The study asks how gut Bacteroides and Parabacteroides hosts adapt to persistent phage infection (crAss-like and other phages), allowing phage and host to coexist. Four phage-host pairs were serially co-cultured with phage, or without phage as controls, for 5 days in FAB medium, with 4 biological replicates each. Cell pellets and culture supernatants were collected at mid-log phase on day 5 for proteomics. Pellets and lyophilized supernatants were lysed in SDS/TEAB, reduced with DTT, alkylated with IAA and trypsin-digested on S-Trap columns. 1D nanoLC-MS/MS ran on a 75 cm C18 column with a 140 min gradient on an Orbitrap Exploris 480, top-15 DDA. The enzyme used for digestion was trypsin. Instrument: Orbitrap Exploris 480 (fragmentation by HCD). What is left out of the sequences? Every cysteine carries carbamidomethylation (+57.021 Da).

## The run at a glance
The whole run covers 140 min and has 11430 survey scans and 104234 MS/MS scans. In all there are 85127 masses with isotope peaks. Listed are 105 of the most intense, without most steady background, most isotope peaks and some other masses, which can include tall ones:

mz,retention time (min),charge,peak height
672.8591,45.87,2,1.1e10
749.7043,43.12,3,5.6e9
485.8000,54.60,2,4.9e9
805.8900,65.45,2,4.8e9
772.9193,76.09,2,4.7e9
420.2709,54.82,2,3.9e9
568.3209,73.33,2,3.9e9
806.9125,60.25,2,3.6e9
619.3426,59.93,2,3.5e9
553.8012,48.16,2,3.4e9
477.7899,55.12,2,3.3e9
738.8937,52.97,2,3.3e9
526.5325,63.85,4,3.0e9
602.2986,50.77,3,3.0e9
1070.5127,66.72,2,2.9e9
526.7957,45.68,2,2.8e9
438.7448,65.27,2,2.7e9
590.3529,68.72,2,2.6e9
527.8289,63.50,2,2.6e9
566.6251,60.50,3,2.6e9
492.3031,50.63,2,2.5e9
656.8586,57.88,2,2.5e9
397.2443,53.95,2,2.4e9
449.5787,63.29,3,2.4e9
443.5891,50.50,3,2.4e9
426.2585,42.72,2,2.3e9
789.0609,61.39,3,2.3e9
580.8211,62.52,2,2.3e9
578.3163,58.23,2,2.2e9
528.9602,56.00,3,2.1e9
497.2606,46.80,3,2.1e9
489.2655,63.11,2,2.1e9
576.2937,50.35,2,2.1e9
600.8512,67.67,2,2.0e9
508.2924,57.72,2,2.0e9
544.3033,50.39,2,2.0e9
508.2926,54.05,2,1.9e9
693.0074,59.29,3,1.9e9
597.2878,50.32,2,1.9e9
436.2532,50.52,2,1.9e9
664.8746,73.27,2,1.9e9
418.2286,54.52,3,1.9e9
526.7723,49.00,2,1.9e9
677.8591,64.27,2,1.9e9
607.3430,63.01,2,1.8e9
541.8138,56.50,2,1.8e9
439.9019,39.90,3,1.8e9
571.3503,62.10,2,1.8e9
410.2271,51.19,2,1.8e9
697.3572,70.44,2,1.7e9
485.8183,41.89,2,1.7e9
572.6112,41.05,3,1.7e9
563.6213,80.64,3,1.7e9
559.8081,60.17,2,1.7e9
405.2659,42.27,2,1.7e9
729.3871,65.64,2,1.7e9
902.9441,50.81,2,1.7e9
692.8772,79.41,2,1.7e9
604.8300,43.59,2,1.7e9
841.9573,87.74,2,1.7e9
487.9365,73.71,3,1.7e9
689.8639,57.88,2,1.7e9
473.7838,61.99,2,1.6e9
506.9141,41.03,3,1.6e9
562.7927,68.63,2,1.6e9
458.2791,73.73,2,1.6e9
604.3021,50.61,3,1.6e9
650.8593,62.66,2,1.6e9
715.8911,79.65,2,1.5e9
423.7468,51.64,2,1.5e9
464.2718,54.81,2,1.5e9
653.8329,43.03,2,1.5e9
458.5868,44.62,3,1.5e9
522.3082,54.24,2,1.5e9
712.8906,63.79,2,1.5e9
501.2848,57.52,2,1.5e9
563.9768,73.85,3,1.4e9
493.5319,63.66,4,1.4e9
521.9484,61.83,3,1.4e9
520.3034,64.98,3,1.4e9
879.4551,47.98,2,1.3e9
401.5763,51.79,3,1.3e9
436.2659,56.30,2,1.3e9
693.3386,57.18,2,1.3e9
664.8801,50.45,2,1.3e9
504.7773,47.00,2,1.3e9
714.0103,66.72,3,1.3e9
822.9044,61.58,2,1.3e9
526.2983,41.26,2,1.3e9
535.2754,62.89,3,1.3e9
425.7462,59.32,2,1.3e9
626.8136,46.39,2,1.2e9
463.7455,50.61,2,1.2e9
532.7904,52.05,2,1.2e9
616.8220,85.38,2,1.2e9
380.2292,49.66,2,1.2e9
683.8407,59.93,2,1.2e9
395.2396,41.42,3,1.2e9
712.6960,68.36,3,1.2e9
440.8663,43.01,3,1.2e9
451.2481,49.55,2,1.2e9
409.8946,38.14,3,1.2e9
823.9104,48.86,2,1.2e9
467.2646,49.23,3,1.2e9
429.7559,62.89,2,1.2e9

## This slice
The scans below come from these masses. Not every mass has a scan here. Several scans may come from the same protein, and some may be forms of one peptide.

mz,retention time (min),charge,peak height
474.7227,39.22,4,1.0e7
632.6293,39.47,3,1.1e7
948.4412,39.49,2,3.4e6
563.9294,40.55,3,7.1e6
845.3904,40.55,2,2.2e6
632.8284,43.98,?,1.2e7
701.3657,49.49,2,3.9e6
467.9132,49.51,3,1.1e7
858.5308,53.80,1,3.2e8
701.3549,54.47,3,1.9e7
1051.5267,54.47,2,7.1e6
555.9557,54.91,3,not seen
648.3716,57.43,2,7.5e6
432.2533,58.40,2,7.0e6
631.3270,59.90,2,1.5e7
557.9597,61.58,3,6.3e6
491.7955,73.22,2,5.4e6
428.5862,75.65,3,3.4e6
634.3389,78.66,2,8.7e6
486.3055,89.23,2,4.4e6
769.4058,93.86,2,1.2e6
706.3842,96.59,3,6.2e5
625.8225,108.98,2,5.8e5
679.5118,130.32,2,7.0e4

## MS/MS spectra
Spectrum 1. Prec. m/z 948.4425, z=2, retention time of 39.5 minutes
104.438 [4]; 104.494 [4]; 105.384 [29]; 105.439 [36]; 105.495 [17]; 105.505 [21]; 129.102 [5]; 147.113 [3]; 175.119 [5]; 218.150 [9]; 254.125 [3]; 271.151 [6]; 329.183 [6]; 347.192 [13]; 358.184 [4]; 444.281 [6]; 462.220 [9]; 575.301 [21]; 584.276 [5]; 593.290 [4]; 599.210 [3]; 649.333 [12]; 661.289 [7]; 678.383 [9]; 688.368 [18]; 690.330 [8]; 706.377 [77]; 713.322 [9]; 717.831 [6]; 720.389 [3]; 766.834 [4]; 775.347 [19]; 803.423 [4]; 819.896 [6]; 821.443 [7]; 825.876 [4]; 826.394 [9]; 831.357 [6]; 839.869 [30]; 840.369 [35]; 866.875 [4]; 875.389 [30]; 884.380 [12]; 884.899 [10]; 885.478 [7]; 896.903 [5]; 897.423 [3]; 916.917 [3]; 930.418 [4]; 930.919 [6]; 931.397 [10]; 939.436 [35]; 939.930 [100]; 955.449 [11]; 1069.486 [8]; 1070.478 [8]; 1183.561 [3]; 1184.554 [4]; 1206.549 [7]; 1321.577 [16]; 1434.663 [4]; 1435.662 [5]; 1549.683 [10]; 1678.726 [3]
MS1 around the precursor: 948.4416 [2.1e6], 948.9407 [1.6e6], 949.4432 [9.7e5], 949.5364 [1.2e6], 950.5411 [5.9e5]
Candidate sequences:
1. NRSPEEIENHDLDEAK	near certain, 99%
Annotation:
  147.11 y(1)
  218.15 y(2)
  347.19 y(3)
  462.22 y(4)
  575.30 y(5)
  690.33 y(6)
  1070.48 y(9)
  1183.56 y(10)
  271.15 b(2)
  358.18 b(3)
  584.28 b(5)
  713.32 b(6)
  826.39 b(7)
  955.45 b(8)
  1069.49 b(9)
  1206.55 b(10)
  1321.58 b(11)
  661.29 b(11)²⁺
  1434.66 b(12)
  717.83 b(12)²⁺
  1549.68 b(13)
  775.35 b(13)²⁺
  1678.73 b(14)
  839.87 b(14)²⁺
  875.39 b(15)²⁺
  129.10 y(1)-H2O
  329.18 y(3)-H2O
  254.13 b(2)-NH3
  766.83 b(13)-NH3²⁺
  831.36 b(14)-NH3²⁺
  866.88 b(15)-NH3²⁺
  939.44 precursor-H2O²⁺
  939.93 precursor-NH3²⁺
  840.37 b(14)²⁺ isotope
  1435.66 b(12) isotope

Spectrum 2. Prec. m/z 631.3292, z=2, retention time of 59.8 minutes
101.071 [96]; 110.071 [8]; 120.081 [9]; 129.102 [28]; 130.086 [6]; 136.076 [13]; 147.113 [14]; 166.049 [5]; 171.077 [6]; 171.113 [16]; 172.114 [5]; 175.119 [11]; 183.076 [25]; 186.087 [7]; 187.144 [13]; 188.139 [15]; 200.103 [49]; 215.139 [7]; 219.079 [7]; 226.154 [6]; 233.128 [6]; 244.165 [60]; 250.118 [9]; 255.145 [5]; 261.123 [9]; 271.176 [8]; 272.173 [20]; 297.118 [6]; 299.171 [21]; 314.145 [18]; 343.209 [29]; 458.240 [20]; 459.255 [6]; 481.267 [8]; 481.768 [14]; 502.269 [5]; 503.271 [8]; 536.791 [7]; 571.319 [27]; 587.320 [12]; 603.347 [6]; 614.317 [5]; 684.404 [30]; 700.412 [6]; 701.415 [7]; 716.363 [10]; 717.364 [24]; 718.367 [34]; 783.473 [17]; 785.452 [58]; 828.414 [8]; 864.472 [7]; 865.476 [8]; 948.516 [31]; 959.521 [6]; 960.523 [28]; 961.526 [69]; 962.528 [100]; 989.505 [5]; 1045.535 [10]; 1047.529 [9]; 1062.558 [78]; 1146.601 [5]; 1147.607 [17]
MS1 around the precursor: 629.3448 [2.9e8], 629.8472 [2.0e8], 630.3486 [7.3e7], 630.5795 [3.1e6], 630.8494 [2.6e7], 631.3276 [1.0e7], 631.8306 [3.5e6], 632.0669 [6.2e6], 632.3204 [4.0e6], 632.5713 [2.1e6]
Candidate sequences:
1. AQNYTLLDAPR	near certain, 99%
Annotation:
  175.12 y(1)
  272.17 y(2)
  343.21 y(3)
  458.24 y(4)
  571.32 y(5)
  684.40 y(6)
  785.45 y(7)
  948.52 y(8)
  1062.56 y(9)
  200.10 b(2)
  314.15 b(3)
  255.15 y(2)-NH3
  1045.54 y(9)-NH3
  183.08 b(2)-NH3
  297.12 b(3)-NH3
  101.07 immonium Q
  136.08 immonium Y

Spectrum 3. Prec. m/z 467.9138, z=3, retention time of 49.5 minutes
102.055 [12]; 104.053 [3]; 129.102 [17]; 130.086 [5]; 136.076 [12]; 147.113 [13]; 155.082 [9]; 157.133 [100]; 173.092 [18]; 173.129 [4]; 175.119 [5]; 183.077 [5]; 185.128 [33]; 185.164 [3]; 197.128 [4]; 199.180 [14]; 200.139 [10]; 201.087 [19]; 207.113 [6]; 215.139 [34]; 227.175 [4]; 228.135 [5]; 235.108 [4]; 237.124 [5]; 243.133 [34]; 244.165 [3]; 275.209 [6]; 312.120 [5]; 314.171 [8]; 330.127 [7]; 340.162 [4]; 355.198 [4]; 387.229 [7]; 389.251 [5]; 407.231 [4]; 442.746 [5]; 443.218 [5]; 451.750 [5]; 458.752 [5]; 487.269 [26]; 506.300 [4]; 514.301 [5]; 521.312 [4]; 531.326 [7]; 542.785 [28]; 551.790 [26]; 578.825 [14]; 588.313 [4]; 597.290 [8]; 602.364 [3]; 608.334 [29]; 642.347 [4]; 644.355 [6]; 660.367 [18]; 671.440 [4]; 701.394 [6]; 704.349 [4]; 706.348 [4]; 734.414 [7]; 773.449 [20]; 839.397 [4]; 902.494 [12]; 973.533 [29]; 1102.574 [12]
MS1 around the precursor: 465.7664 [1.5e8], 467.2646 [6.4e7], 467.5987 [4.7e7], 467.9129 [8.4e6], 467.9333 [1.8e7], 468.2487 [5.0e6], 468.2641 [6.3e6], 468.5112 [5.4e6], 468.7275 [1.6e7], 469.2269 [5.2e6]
Candidate sequences:
1. NMDRPTANLTLR	very likely, 90%
Annotation:
  175.12 y(1)
  389.25 y(3)
  521.31 y(9)²⁺
  578.83 y(10)²⁺
  104.05 immonium M
Likely co-fragmented peptide: ALIEAELEQQKK, 3+, precursor 467.26. Ions: y(1) 147.11, b(2) 185.13, y(2) 275.21, y(4) 531.33, y(5) 660.37, y(6) 773.45, y(7) 902.49, y(8) 973.53, y(9) 1102.57

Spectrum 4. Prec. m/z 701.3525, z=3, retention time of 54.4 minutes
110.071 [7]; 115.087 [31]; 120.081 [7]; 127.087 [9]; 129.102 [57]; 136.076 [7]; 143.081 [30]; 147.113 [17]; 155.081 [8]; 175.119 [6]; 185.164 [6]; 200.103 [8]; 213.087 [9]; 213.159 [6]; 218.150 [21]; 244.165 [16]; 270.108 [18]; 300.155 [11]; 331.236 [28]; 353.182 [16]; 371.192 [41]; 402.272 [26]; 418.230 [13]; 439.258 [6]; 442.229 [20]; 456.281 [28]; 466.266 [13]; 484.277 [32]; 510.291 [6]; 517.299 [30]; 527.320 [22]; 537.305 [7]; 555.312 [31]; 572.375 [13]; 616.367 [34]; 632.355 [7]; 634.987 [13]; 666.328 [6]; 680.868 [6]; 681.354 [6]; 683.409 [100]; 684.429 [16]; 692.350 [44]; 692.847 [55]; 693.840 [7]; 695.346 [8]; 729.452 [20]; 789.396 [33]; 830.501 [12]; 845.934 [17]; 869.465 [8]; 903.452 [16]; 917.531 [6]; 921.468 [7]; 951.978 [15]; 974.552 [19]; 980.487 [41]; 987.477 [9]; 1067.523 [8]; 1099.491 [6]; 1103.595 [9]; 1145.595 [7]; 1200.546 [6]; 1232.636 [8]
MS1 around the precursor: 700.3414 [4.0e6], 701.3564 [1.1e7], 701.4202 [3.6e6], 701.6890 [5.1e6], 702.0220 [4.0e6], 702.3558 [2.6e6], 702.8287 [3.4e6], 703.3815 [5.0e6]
Candidate sequences:
1. AAGPDLGCKEEGSTLVVSSPK	near certain, 99%
Annotation:
  147.11 y(1)
  244.17 y(2)
  418.23 y(4)
  517.30 y(5)
  616.37 y(6)
  729.45 y(7)
  830.50 y(8)
  917.53 y(9)
  974.55 y(10)
  1103.60 y(11)
  1232.64 y(12)
  680.87 y(13)²⁺
  789.40 y(15)²⁺
  845.93 y(16)²⁺
  903.45 y(17)²⁺
  951.98 y(18)²⁺
  634.99 y(18)³⁺
  980.49 y(19)²⁺
  143.08 b(2)
  200.10 b(3)
  129.10 y(1)-H2O
  115.09 a(2)
  695.35 precursor-H2O³⁺
  270.11 int. GPD
  371.19 int. VSSP

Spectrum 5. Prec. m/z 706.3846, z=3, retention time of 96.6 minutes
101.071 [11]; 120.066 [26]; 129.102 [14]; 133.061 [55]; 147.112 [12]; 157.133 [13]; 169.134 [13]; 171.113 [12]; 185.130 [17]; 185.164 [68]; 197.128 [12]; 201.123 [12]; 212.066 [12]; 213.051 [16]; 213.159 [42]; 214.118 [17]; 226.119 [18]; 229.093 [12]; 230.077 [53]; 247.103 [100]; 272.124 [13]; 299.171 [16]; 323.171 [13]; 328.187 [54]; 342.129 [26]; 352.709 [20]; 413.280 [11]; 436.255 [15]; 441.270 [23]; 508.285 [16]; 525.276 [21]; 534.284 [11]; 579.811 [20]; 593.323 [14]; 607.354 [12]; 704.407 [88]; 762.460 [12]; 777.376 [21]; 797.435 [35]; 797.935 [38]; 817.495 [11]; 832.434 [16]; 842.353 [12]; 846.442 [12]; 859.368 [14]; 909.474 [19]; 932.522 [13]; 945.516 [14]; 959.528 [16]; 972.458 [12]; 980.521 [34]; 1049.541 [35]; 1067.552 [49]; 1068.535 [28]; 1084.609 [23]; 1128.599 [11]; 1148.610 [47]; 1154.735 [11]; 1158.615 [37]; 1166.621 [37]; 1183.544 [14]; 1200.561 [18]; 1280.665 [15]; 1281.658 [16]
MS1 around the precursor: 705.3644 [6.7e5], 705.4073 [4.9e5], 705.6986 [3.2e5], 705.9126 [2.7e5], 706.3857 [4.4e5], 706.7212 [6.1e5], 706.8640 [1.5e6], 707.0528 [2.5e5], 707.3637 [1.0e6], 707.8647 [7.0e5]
Candidate sequences:
1. ALNPQPPQLPEDIPVGIYR	near certain, 99%
Annotation:
  508.29 y(4)
  607.35 y(5)
  704.41 y(6)
  352.71 y(6)²⁺
  817.50 y(7)
  932.52 y(8)
  1158.62 y(10)
  579.81 y(10)²⁺
  797.44 y(14)²⁺
  185.13 b(2)
  299.17 b(3)
  846.44 b(8)
  959.53 b(9)
  157.13 a(2)
  323.17 int. PQP
  342.13 int. PED
  436.26 int. PPQL
  101.07 immonium Q
  797.94 y(14)²⁺ isotope
Likely co-fragmented peptide: VLDLIAHM[Oxidation]ASVNN, 2+, precursor 706.86. Ions: y(1) 133.06, b(2) 213.16, y(2) 247.10, b(3) 328.19, b(4) 441.27, y(8) 859.37, y(9) 972.46, b(9) 980.52, b(10) 1067.55, b(11) 1166.62, y(11) 1200.56, b(12) 1280.67

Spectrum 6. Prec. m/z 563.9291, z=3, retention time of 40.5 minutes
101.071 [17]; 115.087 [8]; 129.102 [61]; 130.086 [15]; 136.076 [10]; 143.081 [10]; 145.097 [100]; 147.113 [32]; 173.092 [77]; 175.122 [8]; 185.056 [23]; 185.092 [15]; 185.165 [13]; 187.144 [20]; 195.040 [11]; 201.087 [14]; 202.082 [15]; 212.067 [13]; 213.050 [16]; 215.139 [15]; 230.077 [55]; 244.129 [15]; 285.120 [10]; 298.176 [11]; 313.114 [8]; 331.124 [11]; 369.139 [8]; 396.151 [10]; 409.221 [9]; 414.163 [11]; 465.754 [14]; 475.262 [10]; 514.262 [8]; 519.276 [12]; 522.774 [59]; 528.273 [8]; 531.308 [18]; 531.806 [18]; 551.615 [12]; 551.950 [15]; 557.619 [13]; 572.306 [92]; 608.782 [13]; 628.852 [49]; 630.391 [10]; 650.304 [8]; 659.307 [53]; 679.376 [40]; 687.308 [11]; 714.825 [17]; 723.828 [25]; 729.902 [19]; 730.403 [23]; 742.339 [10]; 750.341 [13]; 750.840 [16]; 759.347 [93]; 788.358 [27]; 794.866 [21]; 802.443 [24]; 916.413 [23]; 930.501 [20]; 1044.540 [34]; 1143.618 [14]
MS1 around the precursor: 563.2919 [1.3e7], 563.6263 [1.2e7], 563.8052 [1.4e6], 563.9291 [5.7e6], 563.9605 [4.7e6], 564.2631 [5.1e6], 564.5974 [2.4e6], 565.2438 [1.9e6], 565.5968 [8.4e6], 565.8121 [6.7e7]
Candidate sequences:
1. TAAETGDKQTDYSFR	near certain, 99%
Annotation:
  175.12 y(1)
  409.22 y(3)
  687.31 y(5)
  788.36 y(6)
  916.41 y(7)
  608.78 y(10)²⁺
  659.31 y(11)²⁺
  723.83 y(12)²⁺
  759.35 y(13)²⁺
  794.87 y(14)²⁺
  173.09 b(2)
  244.13 b(3)
  650.30 y(11)-H2O²⁺
  714.83 y(12)-H2O²⁺
  750.34 y(13)-H2O²⁺
  750.84 y(13)-NH3²⁺
  145.10 a(2)
  101.07 immonium Q
  136.08 immonium Y

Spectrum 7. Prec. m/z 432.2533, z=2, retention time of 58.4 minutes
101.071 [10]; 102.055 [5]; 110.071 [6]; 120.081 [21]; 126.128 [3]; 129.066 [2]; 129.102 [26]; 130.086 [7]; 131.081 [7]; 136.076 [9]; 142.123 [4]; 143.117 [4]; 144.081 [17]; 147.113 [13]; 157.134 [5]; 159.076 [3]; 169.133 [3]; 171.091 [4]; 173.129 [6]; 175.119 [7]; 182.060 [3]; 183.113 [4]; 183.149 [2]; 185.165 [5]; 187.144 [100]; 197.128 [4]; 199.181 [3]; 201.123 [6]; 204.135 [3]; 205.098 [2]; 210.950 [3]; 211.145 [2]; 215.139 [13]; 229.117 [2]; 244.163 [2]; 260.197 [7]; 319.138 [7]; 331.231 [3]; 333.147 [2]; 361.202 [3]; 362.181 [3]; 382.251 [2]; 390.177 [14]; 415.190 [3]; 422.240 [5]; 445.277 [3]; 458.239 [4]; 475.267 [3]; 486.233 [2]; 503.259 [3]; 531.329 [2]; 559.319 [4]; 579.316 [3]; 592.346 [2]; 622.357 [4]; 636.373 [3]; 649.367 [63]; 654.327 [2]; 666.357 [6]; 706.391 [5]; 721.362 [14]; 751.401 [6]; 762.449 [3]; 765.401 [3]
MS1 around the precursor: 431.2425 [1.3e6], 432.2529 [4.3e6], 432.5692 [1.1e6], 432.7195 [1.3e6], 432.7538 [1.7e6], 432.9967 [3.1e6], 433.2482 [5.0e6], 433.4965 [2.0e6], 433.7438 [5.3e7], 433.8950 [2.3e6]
Candidate sequences:
1. TIGFNALK	near certain, 99%
Annotation:
  147.11 y(1)
  260.20 y(2)
  331.23 y(3)
  445.28 y(4)
  592.35 y(5)
  649.37 y(6)
  762.45 y(7)
  215.14 b(2)
  129.10 y(1)-H2O
  130.09 y(1)-NH3
  197.13 b(2)-H2O
  187.14 a(2)
  244.16 a(3)
  205.10 int. GF
  319.14 int. GFN
  390.18 int. GFNA
  120.08 immonium F

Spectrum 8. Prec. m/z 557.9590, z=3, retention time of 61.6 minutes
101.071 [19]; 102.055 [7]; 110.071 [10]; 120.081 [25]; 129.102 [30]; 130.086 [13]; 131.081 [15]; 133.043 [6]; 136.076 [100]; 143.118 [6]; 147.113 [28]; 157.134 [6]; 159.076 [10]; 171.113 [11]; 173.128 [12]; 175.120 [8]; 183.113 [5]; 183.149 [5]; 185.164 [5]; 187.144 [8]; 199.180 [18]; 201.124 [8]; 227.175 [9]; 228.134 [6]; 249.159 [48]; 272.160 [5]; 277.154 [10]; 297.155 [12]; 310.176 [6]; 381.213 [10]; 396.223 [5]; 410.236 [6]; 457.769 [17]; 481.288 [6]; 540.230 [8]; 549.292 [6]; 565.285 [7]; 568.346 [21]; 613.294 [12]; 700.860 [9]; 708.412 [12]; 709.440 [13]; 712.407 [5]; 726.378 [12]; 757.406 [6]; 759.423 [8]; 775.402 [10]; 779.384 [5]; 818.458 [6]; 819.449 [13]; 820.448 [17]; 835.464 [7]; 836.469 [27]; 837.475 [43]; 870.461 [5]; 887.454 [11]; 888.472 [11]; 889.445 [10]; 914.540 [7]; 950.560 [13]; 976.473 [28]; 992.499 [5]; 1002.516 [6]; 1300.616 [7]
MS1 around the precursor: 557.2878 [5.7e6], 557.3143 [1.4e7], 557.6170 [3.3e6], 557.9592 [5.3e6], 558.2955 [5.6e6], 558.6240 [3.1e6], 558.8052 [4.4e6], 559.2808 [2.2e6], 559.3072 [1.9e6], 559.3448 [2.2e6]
Candidate sequences:
1. SALATVHMTSDNALLK	likely, 65%
Annotation:
  147.11 y(1)
  187.14 y(3)²⁺
  992.50 y(9)
  565.29 y(10)²⁺
  700.86 y(13)²⁺
  757.41 y(14)²⁺
  159.08 b(2)
  272.16 b(3)
  129.10 y(1)-H2O
  130.09 y(1)-NH3
  131.08 a(2)
  110.07 immonium H

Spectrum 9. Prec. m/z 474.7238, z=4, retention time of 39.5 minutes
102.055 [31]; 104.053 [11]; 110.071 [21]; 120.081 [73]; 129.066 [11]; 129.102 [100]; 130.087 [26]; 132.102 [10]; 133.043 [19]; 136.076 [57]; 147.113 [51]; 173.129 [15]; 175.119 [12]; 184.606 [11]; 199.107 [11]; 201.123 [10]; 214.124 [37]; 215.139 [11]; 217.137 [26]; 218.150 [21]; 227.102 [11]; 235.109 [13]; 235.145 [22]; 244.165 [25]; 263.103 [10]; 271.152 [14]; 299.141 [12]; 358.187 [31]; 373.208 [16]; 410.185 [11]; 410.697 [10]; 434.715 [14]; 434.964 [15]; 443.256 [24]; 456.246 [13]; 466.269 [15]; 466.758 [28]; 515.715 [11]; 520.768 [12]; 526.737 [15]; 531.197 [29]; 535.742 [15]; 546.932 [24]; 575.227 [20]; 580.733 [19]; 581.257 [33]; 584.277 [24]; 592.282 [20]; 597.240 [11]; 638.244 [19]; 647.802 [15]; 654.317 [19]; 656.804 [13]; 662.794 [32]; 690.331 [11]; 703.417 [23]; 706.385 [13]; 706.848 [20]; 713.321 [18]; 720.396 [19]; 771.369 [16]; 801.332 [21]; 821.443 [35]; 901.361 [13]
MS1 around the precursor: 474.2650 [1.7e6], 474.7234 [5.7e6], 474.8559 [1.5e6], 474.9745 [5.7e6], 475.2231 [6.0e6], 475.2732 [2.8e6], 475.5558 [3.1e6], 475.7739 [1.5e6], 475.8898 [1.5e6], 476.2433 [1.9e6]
The same neutral mass as scan 1, at another charge and at about the same time. Shared peaks include that scan's b(2), b(3), b(5), b(6), y(1), y(2) and y(6).
Candidate sequences:
1. NRSPEEIENHDLDEAK	near certain, 99%
Annotation:
  147.11 y(1)
  218.15 y(2)
  690.33 y(6)
  535.74 y(9)²⁺
  592.28 y(10)²⁺
  656.80 y(11)²⁺
  271.15 b(2)
  358.19 b(3)
  584.28 b(5)
  713.32 b(6)
  129.10 y(1)-H2O
  130.09 y(1)-NH3
  201.12 y(2)-NH3
  647.80 y(11)-H2O²⁺
  526.74 b(9)-NH3²⁺
  102.06 immonium E
  110.07 immonium H

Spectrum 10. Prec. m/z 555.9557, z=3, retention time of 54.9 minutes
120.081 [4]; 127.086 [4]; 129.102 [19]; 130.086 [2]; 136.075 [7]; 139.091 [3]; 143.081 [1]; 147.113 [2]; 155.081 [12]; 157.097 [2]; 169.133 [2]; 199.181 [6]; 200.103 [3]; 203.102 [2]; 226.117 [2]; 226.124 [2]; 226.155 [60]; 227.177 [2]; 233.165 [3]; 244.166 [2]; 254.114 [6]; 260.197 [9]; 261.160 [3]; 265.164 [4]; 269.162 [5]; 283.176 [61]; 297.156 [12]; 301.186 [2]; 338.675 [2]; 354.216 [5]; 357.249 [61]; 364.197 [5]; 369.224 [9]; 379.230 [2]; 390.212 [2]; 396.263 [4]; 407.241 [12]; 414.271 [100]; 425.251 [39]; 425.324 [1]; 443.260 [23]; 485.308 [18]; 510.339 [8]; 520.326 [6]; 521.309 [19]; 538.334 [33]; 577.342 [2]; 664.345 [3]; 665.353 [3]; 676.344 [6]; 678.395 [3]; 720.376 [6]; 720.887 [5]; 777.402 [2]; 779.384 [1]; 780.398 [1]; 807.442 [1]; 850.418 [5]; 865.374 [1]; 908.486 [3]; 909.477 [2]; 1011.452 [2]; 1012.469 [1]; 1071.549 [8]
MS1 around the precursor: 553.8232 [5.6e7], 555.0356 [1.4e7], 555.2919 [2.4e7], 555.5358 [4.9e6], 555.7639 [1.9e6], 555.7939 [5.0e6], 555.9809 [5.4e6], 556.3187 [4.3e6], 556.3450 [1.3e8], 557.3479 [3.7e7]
Candidate sequences: unassigned

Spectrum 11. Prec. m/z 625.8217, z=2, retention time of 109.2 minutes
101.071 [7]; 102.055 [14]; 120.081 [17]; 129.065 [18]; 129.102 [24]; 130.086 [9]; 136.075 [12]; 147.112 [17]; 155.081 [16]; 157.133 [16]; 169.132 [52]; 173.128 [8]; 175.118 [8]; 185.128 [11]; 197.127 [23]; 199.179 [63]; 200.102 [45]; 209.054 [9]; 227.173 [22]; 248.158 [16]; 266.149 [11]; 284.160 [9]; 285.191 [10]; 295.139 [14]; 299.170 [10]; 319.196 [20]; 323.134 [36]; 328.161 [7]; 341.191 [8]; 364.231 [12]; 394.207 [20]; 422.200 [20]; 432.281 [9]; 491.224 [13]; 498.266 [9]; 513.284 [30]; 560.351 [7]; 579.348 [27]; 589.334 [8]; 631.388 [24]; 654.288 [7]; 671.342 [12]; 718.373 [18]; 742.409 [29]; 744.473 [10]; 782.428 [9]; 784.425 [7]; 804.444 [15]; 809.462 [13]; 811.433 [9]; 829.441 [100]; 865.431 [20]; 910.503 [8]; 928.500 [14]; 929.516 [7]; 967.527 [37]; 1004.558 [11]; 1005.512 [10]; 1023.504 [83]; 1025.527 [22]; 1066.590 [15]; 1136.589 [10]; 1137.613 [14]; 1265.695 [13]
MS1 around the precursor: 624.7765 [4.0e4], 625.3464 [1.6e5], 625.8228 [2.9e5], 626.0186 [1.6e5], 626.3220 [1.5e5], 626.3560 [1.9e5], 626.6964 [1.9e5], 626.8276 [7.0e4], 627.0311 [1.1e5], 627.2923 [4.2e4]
Candidate sequences:
1. [Gln->pyro-Glu]-QNPVSYFLATK	near certain, 99%
Annotation:
  147.11 y(1)
  248.16 y(2)
  319.20 y(3)
  432.28 y(4)
  579.35 y(5)
  742.41 y(6)
  829.44 y(7)
  928.50 y(8)
  513.28 y(9)²⁺
  323.13 b(3)
  422.20 b(4)
  129.10 y(1)-H2O
  130.09 y(1)-NH3
  811.43 y(7)-H2O
  910.50 y(8)-H2O
  209.05 b(2)-NH3
  491.22 b(5)-H2O
  654.29 b(6)-H2O
  295.14 a(3)
  394.21 a(4)
  266.15 int. PVS-H2O
  284.16 int. PVS
  101.07 immonium Q
  120.08 immonium F
  136.08 immonium Y
Likely co-fragmented peptide: GAAIGAAVGAAVGTGAGVAIGHK, 3+, precursor 626.02. Ions: b(2) 129.07, b(3) 200.10, y(3) 341.19, y(9) 809.46, y(11) 967.53, y(12) 1066.59, y(15) 1265.70

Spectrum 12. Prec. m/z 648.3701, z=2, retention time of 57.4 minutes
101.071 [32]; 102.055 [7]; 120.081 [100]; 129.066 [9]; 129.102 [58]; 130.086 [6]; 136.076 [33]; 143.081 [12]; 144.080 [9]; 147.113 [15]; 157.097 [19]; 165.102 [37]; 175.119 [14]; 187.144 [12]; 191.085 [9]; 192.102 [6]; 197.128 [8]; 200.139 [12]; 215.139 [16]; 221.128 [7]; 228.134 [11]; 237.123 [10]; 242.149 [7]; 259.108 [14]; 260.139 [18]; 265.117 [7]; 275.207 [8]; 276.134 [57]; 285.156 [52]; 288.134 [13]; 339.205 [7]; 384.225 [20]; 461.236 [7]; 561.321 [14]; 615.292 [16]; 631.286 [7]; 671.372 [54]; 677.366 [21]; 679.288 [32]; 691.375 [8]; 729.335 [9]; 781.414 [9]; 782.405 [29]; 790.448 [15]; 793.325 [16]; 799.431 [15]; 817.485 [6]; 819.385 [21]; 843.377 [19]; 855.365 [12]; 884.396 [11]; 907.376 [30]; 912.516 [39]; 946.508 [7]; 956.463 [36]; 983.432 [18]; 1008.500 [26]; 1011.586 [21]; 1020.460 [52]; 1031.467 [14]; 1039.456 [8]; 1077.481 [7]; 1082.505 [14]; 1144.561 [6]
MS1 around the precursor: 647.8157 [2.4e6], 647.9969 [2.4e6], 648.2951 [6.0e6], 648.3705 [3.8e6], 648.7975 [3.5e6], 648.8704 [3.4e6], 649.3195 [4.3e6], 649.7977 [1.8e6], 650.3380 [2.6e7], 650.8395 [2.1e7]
Candidate sequences:
1. GVQVIQPIQADK	near certain, 99%
Annotation:
  147.11 y(1)
  461.24 y(4)
  671.37 y(6)
  799.43 y(7)
  912.52 y(8)
  1011.59 y(9)
  157.10 b(2)
  285.16 b(3)
  384.23 b(4)
  130.09 y(1)-NH3
  781.41 y(7)-H2O
  782.41 y(7)-NH3
  561.32 y(10)-H2O²⁺
  817.49 b(8)-H2O
  129.10 a(2)
  339.21 int. IQP
  101.07 immonium Q

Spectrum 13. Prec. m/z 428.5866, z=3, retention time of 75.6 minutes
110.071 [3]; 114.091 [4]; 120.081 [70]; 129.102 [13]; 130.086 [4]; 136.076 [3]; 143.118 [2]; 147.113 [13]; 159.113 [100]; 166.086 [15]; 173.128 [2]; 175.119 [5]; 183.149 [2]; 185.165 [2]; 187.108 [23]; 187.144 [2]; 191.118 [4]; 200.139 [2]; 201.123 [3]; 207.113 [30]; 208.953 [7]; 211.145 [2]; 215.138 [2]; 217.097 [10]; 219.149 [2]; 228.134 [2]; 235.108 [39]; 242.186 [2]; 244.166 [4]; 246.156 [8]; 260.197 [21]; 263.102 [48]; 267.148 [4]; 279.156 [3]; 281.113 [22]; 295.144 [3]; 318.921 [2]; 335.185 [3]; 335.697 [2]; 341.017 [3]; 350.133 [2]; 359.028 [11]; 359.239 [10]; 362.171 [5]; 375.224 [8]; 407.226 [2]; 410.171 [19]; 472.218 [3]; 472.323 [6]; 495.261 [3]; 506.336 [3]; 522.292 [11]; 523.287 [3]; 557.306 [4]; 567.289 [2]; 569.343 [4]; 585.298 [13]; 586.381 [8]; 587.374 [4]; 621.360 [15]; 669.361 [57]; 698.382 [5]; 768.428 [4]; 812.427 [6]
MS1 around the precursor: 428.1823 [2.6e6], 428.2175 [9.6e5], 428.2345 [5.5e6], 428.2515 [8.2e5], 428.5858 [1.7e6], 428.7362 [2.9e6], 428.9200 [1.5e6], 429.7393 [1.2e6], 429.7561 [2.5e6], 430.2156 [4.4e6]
Candidate sequences:
1. EREGLLNLLAR	very likely, 90%
Annotation:
  175.12 y(1)
  246.16 y(2)
  359.24 y(3)
  472.32 y(4)
  472.22 b(4)
  585.30 b(5)
  698.38 b(6)
  812.43 b(7)
  569.34 y(5)-NH3
  567.29 b(5)-H2O
  557.31 a(5)

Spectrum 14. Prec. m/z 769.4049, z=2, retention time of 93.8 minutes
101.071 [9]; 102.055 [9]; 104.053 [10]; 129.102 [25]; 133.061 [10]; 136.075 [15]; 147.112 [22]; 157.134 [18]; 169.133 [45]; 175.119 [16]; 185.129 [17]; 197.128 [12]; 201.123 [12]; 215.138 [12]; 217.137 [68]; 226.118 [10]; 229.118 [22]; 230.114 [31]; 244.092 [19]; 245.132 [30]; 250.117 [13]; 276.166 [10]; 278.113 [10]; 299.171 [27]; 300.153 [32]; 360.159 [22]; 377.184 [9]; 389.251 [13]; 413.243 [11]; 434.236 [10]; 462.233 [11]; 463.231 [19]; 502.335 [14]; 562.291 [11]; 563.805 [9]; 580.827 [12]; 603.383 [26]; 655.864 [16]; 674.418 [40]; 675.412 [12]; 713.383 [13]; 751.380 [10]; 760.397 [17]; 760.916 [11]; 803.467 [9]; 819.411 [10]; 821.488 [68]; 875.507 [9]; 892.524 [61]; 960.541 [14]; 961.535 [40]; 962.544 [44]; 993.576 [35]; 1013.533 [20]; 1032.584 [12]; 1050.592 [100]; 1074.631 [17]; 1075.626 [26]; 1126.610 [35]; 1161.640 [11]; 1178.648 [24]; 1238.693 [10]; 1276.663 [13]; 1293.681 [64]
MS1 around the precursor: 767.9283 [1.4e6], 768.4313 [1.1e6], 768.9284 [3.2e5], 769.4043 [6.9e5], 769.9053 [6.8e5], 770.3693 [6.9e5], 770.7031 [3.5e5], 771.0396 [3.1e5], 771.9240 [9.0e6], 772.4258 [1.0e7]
Candidate sequences:
1. LMDQGTAFATLLTR	near certain, 99%
Annotation:
  175.12 y(1)
  276.17 y(2)
  389.25 y(3)
  502.34 y(4)
  603.38 y(5)
  674.42 y(6)
  821.49 y(7)
  892.52 y(8)
  993.58 y(9)
  1050.59 y(10)
  1178.65 y(11)
  1293.68 y(12)
  245.13 b(2)
  360.16 b(3)
  875.51 y(8)-NH3
  1032.58 y(10)-H2O
  580.83 y(11)-H2O²⁺
  1276.66 y(12)-NH3
  217.14 a(2)
  760.40 precursor-H2O²⁺
  197.13 int. TL-H2O
  215.14 int. TL
  230.11 int. GTA
  244.09 int. DQ
  377.18 int. GTAF
  101.07 immonium Q
  104.05 immonium M

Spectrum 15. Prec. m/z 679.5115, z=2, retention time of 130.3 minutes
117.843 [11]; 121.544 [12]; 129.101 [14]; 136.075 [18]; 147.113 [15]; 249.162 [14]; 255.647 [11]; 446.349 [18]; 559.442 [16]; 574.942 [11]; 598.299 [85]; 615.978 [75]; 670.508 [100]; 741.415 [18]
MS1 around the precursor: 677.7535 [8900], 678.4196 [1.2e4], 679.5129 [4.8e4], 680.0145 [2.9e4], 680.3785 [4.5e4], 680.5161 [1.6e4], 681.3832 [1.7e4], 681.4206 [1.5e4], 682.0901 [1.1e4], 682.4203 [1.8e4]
Candidate sequences: unidentified

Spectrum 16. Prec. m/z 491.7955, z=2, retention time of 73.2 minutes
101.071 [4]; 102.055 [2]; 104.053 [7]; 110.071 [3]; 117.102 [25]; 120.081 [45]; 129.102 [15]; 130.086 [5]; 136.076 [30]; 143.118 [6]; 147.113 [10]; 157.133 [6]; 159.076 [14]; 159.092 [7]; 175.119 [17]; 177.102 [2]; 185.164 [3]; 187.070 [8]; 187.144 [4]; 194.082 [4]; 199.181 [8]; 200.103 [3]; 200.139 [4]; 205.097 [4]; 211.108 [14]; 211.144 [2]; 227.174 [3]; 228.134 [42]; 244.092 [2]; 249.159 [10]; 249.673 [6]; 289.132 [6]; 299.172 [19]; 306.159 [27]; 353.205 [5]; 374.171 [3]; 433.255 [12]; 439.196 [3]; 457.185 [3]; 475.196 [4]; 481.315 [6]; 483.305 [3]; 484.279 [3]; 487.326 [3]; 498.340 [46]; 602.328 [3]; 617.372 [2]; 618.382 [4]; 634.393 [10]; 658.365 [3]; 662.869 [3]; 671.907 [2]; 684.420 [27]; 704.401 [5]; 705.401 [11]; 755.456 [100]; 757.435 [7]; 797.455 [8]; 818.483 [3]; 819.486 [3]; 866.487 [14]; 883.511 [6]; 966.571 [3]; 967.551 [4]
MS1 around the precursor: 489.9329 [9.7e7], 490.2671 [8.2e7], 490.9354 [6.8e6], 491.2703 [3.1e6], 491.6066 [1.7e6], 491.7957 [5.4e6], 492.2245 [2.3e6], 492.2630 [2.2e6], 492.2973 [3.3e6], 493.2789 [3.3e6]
Candidate sequences:
1. VQAWPLIR	near certain, 99%
Annotation:
  175.12 y(1)
  498.34 y(4)
  249.67 y(4)²⁺
  684.42 y(5)
  755.46 y(6)
  883.51 y(7)
  228.13 b(2)
  299.17 b(3)
  481.32 y(4)-NH3
  866.49 y(7)-NH3
  211.11 b(2)-NH3
  200.14 a(2)
  199.18 int. LI-CO
  200.10 int. QA
  211.14 int. PL
  227.17 int. LI
  101.07 immonium Q
  159.09 immonium W

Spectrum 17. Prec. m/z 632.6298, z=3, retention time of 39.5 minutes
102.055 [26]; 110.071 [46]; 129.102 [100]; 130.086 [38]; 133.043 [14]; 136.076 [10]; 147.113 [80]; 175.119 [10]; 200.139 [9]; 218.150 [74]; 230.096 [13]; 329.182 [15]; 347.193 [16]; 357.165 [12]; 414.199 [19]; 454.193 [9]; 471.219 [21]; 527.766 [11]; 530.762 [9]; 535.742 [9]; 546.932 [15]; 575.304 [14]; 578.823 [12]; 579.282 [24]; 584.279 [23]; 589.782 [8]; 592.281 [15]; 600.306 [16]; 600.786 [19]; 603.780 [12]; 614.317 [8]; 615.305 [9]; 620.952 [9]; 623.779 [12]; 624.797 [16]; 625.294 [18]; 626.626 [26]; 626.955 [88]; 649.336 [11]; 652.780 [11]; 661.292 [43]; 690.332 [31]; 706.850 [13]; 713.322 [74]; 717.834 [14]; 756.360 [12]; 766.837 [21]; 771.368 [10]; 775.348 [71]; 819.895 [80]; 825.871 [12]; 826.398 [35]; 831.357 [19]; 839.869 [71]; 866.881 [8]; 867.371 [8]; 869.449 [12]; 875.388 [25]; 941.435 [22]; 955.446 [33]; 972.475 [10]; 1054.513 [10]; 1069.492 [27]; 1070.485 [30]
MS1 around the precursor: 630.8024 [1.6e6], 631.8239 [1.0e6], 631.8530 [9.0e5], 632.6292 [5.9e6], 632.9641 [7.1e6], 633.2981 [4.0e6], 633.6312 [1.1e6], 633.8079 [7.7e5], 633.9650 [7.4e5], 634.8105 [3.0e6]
The same neutral mass as scan 9, at another charge and at about the same time. The peaks in common include that scan's b(5), b(6), y(1), y(2), y(6), y(9)²⁺ and y(10)²⁺.
Candidate sequences:
1. NRSPEEIENHDLDEAK	near certain, 99%
Annotation:
  147.11 y(1)
  218.15 y(2)
  347.19 y(3)
  575.30 y(5)
  690.33 y(6)
  414.20 y(7)²⁺
  941.44 y(8)
  471.22 y(8)²⁺
  1070.49 y(9)
  535.74 y(9)²⁺
  592.28 y(10)²⁺
  584.28 b(5)
  713.32 b(6)
  357.17 b(6)²⁺
  826.40 b(7)
  955.45 b(8)
  1069.49 b(9)
  603.78 b(10)²⁺
  661.29 b(11)²⁺
  717.83 b(12)²⁺
  775.35 b(13)²⁺
  839.87 b(14)²⁺
  875.39 b(15)²⁺
  129.10 y(1)-H2O
  130.09 y(1)-NH3
  200.14 y(2)-H2O
  329.18 y(3)-H2O
  652.78 b(11)-NH3²⁺
  766.84 b(13)-NH3²⁺
  831.36 b(14)-NH3²⁺
  866.88 b(15)-NH3²⁺
  626.63 precursor-H2O³⁺
  626.96 precursor-NH3³⁺
  102.06 immonium E
  110.07 immonium H

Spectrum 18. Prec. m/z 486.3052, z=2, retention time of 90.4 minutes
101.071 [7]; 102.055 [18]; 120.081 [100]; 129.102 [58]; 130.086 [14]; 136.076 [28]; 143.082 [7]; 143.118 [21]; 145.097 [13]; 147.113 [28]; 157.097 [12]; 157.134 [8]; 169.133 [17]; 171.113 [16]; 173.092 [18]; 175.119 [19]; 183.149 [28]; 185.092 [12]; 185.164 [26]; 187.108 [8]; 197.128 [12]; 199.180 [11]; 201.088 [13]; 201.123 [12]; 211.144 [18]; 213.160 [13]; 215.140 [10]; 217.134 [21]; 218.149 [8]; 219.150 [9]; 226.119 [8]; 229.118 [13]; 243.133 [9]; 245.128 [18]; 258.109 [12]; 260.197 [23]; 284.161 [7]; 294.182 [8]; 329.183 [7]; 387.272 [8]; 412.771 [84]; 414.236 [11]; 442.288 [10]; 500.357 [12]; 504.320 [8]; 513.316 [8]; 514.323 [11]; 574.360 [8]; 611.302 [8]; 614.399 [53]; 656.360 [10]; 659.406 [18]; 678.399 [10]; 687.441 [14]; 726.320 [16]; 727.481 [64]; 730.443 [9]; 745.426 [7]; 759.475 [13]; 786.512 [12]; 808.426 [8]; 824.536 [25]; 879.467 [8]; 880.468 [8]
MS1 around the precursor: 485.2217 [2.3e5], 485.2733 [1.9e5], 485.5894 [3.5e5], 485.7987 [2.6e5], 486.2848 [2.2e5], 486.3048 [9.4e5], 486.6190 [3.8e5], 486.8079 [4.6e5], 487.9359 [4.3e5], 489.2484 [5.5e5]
Candidate sequences:
1. FPLNLLVR	near certain, 99%
Annotation:
  175.12 y(1)
  387.27 y(3)
  500.36 y(4)
  614.40 y(5)
  727.48 y(6)
  824.54 y(7)
  412.77 y(7)²⁺
  245.13 b(2)
  217.13 a(2)
  120.08 immonium F
Likely co-fragmented peptide: TAVAAIEAAGGSVVKL, 3+, precursor 486.28. Ions: b(2) 173.09, y(2) 260.20, b(5) 414.24, b(7) 656.36, y(7) 659.41, y(8) 730.44

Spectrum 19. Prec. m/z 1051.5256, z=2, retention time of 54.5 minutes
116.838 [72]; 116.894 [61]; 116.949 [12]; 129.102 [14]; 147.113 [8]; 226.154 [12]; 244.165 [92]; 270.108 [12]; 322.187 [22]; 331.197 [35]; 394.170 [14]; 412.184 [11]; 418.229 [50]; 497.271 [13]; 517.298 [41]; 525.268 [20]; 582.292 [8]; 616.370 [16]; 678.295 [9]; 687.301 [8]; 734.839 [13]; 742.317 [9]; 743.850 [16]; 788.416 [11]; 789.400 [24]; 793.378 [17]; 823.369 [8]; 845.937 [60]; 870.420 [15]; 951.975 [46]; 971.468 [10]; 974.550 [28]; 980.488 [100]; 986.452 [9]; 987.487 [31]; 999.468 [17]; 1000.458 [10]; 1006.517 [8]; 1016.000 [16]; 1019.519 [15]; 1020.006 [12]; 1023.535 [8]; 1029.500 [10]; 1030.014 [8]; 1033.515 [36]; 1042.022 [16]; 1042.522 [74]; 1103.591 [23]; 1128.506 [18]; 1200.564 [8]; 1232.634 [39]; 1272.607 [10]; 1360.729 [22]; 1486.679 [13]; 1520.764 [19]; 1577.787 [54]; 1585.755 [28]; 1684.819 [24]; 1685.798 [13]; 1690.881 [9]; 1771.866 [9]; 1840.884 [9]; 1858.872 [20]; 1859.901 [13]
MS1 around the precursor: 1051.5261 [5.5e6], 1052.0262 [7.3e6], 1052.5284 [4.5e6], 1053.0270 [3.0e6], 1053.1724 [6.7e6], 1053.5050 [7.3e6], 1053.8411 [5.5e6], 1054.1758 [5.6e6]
Same neutral mass as scan 4, at another charge and at about the same time. Recurring here: that scan's y(6), y(10), y(11), y(12), y(15)²⁺, y(16)²⁺, y(18)²⁺ and y(19)²⁺.
Candidate sequences:
1. AAGPDLGCKEEGSTLVVSSPK	near certain, 99%
Annotation:
  147.11 y(1)
  244.17 y(2)
  331.20 y(3)
  418.23 y(4)
  517.30 y(5)
  616.37 y(6)
  974.55 y(10)
  1103.59 y(11)
  1232.63 y(12)
  1360.73 y(13)
  1520.76 y(14)
  1577.79 y(15)
  789.40 y(15)²⁺
  1690.88 y(16)
  845.94 y(16)²⁺
  951.98 y(18)²⁺
  980.49 y(19)²⁺
  1016.00 y(20)²⁺
  412.18 b(5)
  525.27 b(6)
  582.29 b(7)
  742.32 b(8)
  870.42 b(9)
  999.47 b(10)
  1128.51 b(11)
  687.30 b(14)²⁺
  1486.68 b(15)
  743.85 b(15)²⁺
  1585.76 b(16)
  793.38 b(16)²⁺
  1684.82 b(17)
  1771.87 b(18)
  1858.87 b(19)
  129.10 y(1)-H2O
  226.15 y(2)-H2O
  971.47 y(19)-H2O²⁺
  394.17 b(5)-H2O
  678.30 b(14)-H2O²⁺
  734.84 b(15)-H2O²⁺
  1840.88 b(19)-H2O
  497.27 a(6)
  1042.52 precursor-H2O²⁺
  270.11 int. GPD

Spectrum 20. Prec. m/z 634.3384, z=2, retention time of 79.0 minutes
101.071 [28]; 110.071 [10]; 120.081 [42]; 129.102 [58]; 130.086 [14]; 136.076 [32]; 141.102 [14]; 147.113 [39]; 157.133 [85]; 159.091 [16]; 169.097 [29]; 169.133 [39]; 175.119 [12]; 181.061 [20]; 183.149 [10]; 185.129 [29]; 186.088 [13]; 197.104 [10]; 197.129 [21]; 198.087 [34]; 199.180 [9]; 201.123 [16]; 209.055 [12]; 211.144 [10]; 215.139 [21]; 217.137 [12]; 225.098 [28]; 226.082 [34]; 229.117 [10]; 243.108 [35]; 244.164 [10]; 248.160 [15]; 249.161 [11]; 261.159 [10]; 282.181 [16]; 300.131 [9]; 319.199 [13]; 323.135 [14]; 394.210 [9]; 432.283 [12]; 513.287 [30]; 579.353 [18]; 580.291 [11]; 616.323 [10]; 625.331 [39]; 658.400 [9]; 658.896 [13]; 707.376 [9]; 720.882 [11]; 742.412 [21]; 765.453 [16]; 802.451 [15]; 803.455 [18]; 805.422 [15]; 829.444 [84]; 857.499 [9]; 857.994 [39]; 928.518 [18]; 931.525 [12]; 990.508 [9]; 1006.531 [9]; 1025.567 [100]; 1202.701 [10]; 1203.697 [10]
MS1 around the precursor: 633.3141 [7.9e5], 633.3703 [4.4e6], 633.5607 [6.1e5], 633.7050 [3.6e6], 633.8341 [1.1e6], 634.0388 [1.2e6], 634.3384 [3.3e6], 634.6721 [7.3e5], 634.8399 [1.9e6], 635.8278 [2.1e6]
Compared with scan 11, this peptide measures about 17.03 Da heavier. Shared peaks include that scan's y(2), y(3), y(4), y(5), y(6), y(7), y(8) and y(9)²⁺.
Candidate sequences:
1. QNPVSYFLATK	near certain, 99%
Annotation:
  147.11 y(1)
  248.16 y(2)
  319.20 y(3)
  432.28 y(4)
  579.35 y(5)
  742.41 y(6)
  829.44 y(7)
  928.52 y(8)
  1025.57 y(9)
  513.29 y(9)²⁺
  243.11 b(2)
  129.10 y(1)-H2O
  130.09 y(1)-NH3
  225.10 b(2)-H2O
  226.08 b(2)-NH3
  323.14 b(3)-NH3
  101.07 a(1)
  625.33 precursor-H2O²⁺
  157.13 int. LA-CO
  169.13 int. PV-CO
  185.13 int. LA
  197.13 int. PV
  261.16 int. FL
  707.38 int. PVSYFL
  120.08 immonium F
  136.08 immonium Y

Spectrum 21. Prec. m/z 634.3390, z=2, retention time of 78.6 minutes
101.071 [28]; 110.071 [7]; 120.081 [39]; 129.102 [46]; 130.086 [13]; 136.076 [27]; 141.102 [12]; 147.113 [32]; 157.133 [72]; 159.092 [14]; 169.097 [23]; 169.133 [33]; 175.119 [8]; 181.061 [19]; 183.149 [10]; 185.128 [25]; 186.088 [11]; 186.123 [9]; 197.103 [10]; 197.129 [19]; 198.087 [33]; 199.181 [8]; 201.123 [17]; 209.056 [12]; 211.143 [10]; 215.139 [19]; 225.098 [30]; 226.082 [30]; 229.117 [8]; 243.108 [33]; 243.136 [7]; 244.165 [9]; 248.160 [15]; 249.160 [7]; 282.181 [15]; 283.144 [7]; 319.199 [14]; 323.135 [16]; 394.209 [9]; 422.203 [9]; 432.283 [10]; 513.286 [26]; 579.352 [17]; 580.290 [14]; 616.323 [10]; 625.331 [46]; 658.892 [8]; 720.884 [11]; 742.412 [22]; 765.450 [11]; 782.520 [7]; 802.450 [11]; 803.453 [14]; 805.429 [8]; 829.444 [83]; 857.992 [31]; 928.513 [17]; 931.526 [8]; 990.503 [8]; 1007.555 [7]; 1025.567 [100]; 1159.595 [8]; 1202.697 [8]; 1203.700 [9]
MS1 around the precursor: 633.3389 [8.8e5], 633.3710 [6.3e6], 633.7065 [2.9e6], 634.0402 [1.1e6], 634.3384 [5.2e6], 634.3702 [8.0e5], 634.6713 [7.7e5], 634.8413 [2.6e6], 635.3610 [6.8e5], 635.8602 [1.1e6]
The same precursor as scan 20 and at about the same time. Shared peaks include scan 20's y(3), y(4), y(5), y(6), y(7), y(8), y(9) and y(9)²⁺.
Candidate sequences:
1. QNPVSYFLATK	near certain, 99%
Annotation:
  147.11 y(1)
  248.16 y(2)
  319.20 y(3)
  432.28 y(4)
  579.35 y(5)
  742.41 y(6)
  829.44 y(7)
  928.51 y(8)
  1025.57 y(9)
  513.29 y(9)²⁺
  243.11 b(2)
  129.10 y(1)-H2O
  130.09 y(1)-NH3
  1007.56 y(9)-H2O
  225.10 b(2)-H2O
  226.08 b(2)-NH3
  323.14 b(3)-NH3
  422.20 b(4)-NH3
  101.07 a(1)
  625.33 precursor-H2O²⁺
  157.13 int. LA-CO
  169.13 int. PV-CO
  185.13 int. LA
  197.13 int. PV
  120.08 immonium F
  136.08 immonium Y

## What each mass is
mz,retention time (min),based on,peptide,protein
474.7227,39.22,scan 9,NRSPEEIENHDLDEAK,beta-galactosidase (A0AAQ0RSJ0)
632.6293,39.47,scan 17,NRSPEEIENHDLDEAK,beta-galactosidase (A0AAQ0RSJ0)
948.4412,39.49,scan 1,NRSPEEIENHDLDEAK,beta-galactosidase (A0AAQ0RSJ0)
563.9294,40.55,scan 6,TAAETGDKQTDYSFR,Translocation/assembly module TamB (A0A414L671)
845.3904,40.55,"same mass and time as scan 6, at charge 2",TAAETGDKQTDYSFR,Translocation/assembly module TamB (A0A414L671)
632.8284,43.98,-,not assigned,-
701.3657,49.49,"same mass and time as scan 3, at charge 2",NMDRPTANLTLR,Translocation/assembly module TamB (A0A414L671)
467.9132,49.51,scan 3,NMDRPTANLTLR,Translocation/assembly module TamB (A0A414L671)
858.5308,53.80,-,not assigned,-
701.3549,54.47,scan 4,AAGPDLGCKEEGSTLVVSSPK,beta-galactosidase (A0AAQ0RSJ0)
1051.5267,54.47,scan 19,AAGPDLGCKEEGSTLVVSSPK,beta-galactosidase (A0AAQ0RSJ0)
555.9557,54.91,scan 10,not assigned,-
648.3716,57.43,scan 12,GVQVIQPIQADK,Translocation/assembly module TamB (A0A414L671)
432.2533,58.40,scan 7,TIGFNALK,beta-galactosidase (A0AAQ0RSJ0)
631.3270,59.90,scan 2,AQNYTLLDAPR,Translocation/assembly module TamB (A0A414L671)
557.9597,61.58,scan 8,SALATVHMTSDNALLK (uncertain),"Translocation/assembly module TamB (A0A414L671), if the peptide is right"
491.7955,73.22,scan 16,VQAWPLIR,Translocation/assembly module TamB (A0A414L671)
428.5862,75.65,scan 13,EREGLLNLLAR,Translocation/assembly module TamB (A0A414L671)
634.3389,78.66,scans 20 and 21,QNPVSYFLATK,Translocation/assembly module TamB (A0A414L671)
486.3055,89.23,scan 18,FPLNLLVR,Translocation/assembly module TamB (A0A414L671)
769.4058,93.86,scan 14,LMDQGTAFATLLTR,Translocation/assembly module TamB (A0A414L671)
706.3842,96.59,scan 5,ALNPQPPQLPEDIPVGIYR,beta-galactosidase (A0AAQ0RSJ0)
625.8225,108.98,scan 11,[Gln->pyro-Glu]-QNPVSYFLATK,Translocation/assembly module TamB (A0A414L671)
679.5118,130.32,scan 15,not assigned,-

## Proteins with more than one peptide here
- Scans 1, 4, 5, 7, 9, 17 and 19: 4 peptides of beta-galactosidase (DWX27_06500, A0AAQ0RSJ0, Bacteroides intestinalis). These scans cover residues 130-148, 764-784, 1007-1014 and 1033-1048 of its 1122 residues.
- Scans 2, 3, 6, 11, 12, 13, 14, 16, 18, 20 and 21: 9 peptides of Translocation/assembly module TamB (DW712_16535, A0A414L671, Bacteroides intestinalis). These scans cover residues 61-80, 109-116, 508-518, 687-700, 728-738, 1119-1141 and 1432-1446 of its 1544 residues. Scan 8 may belong here too.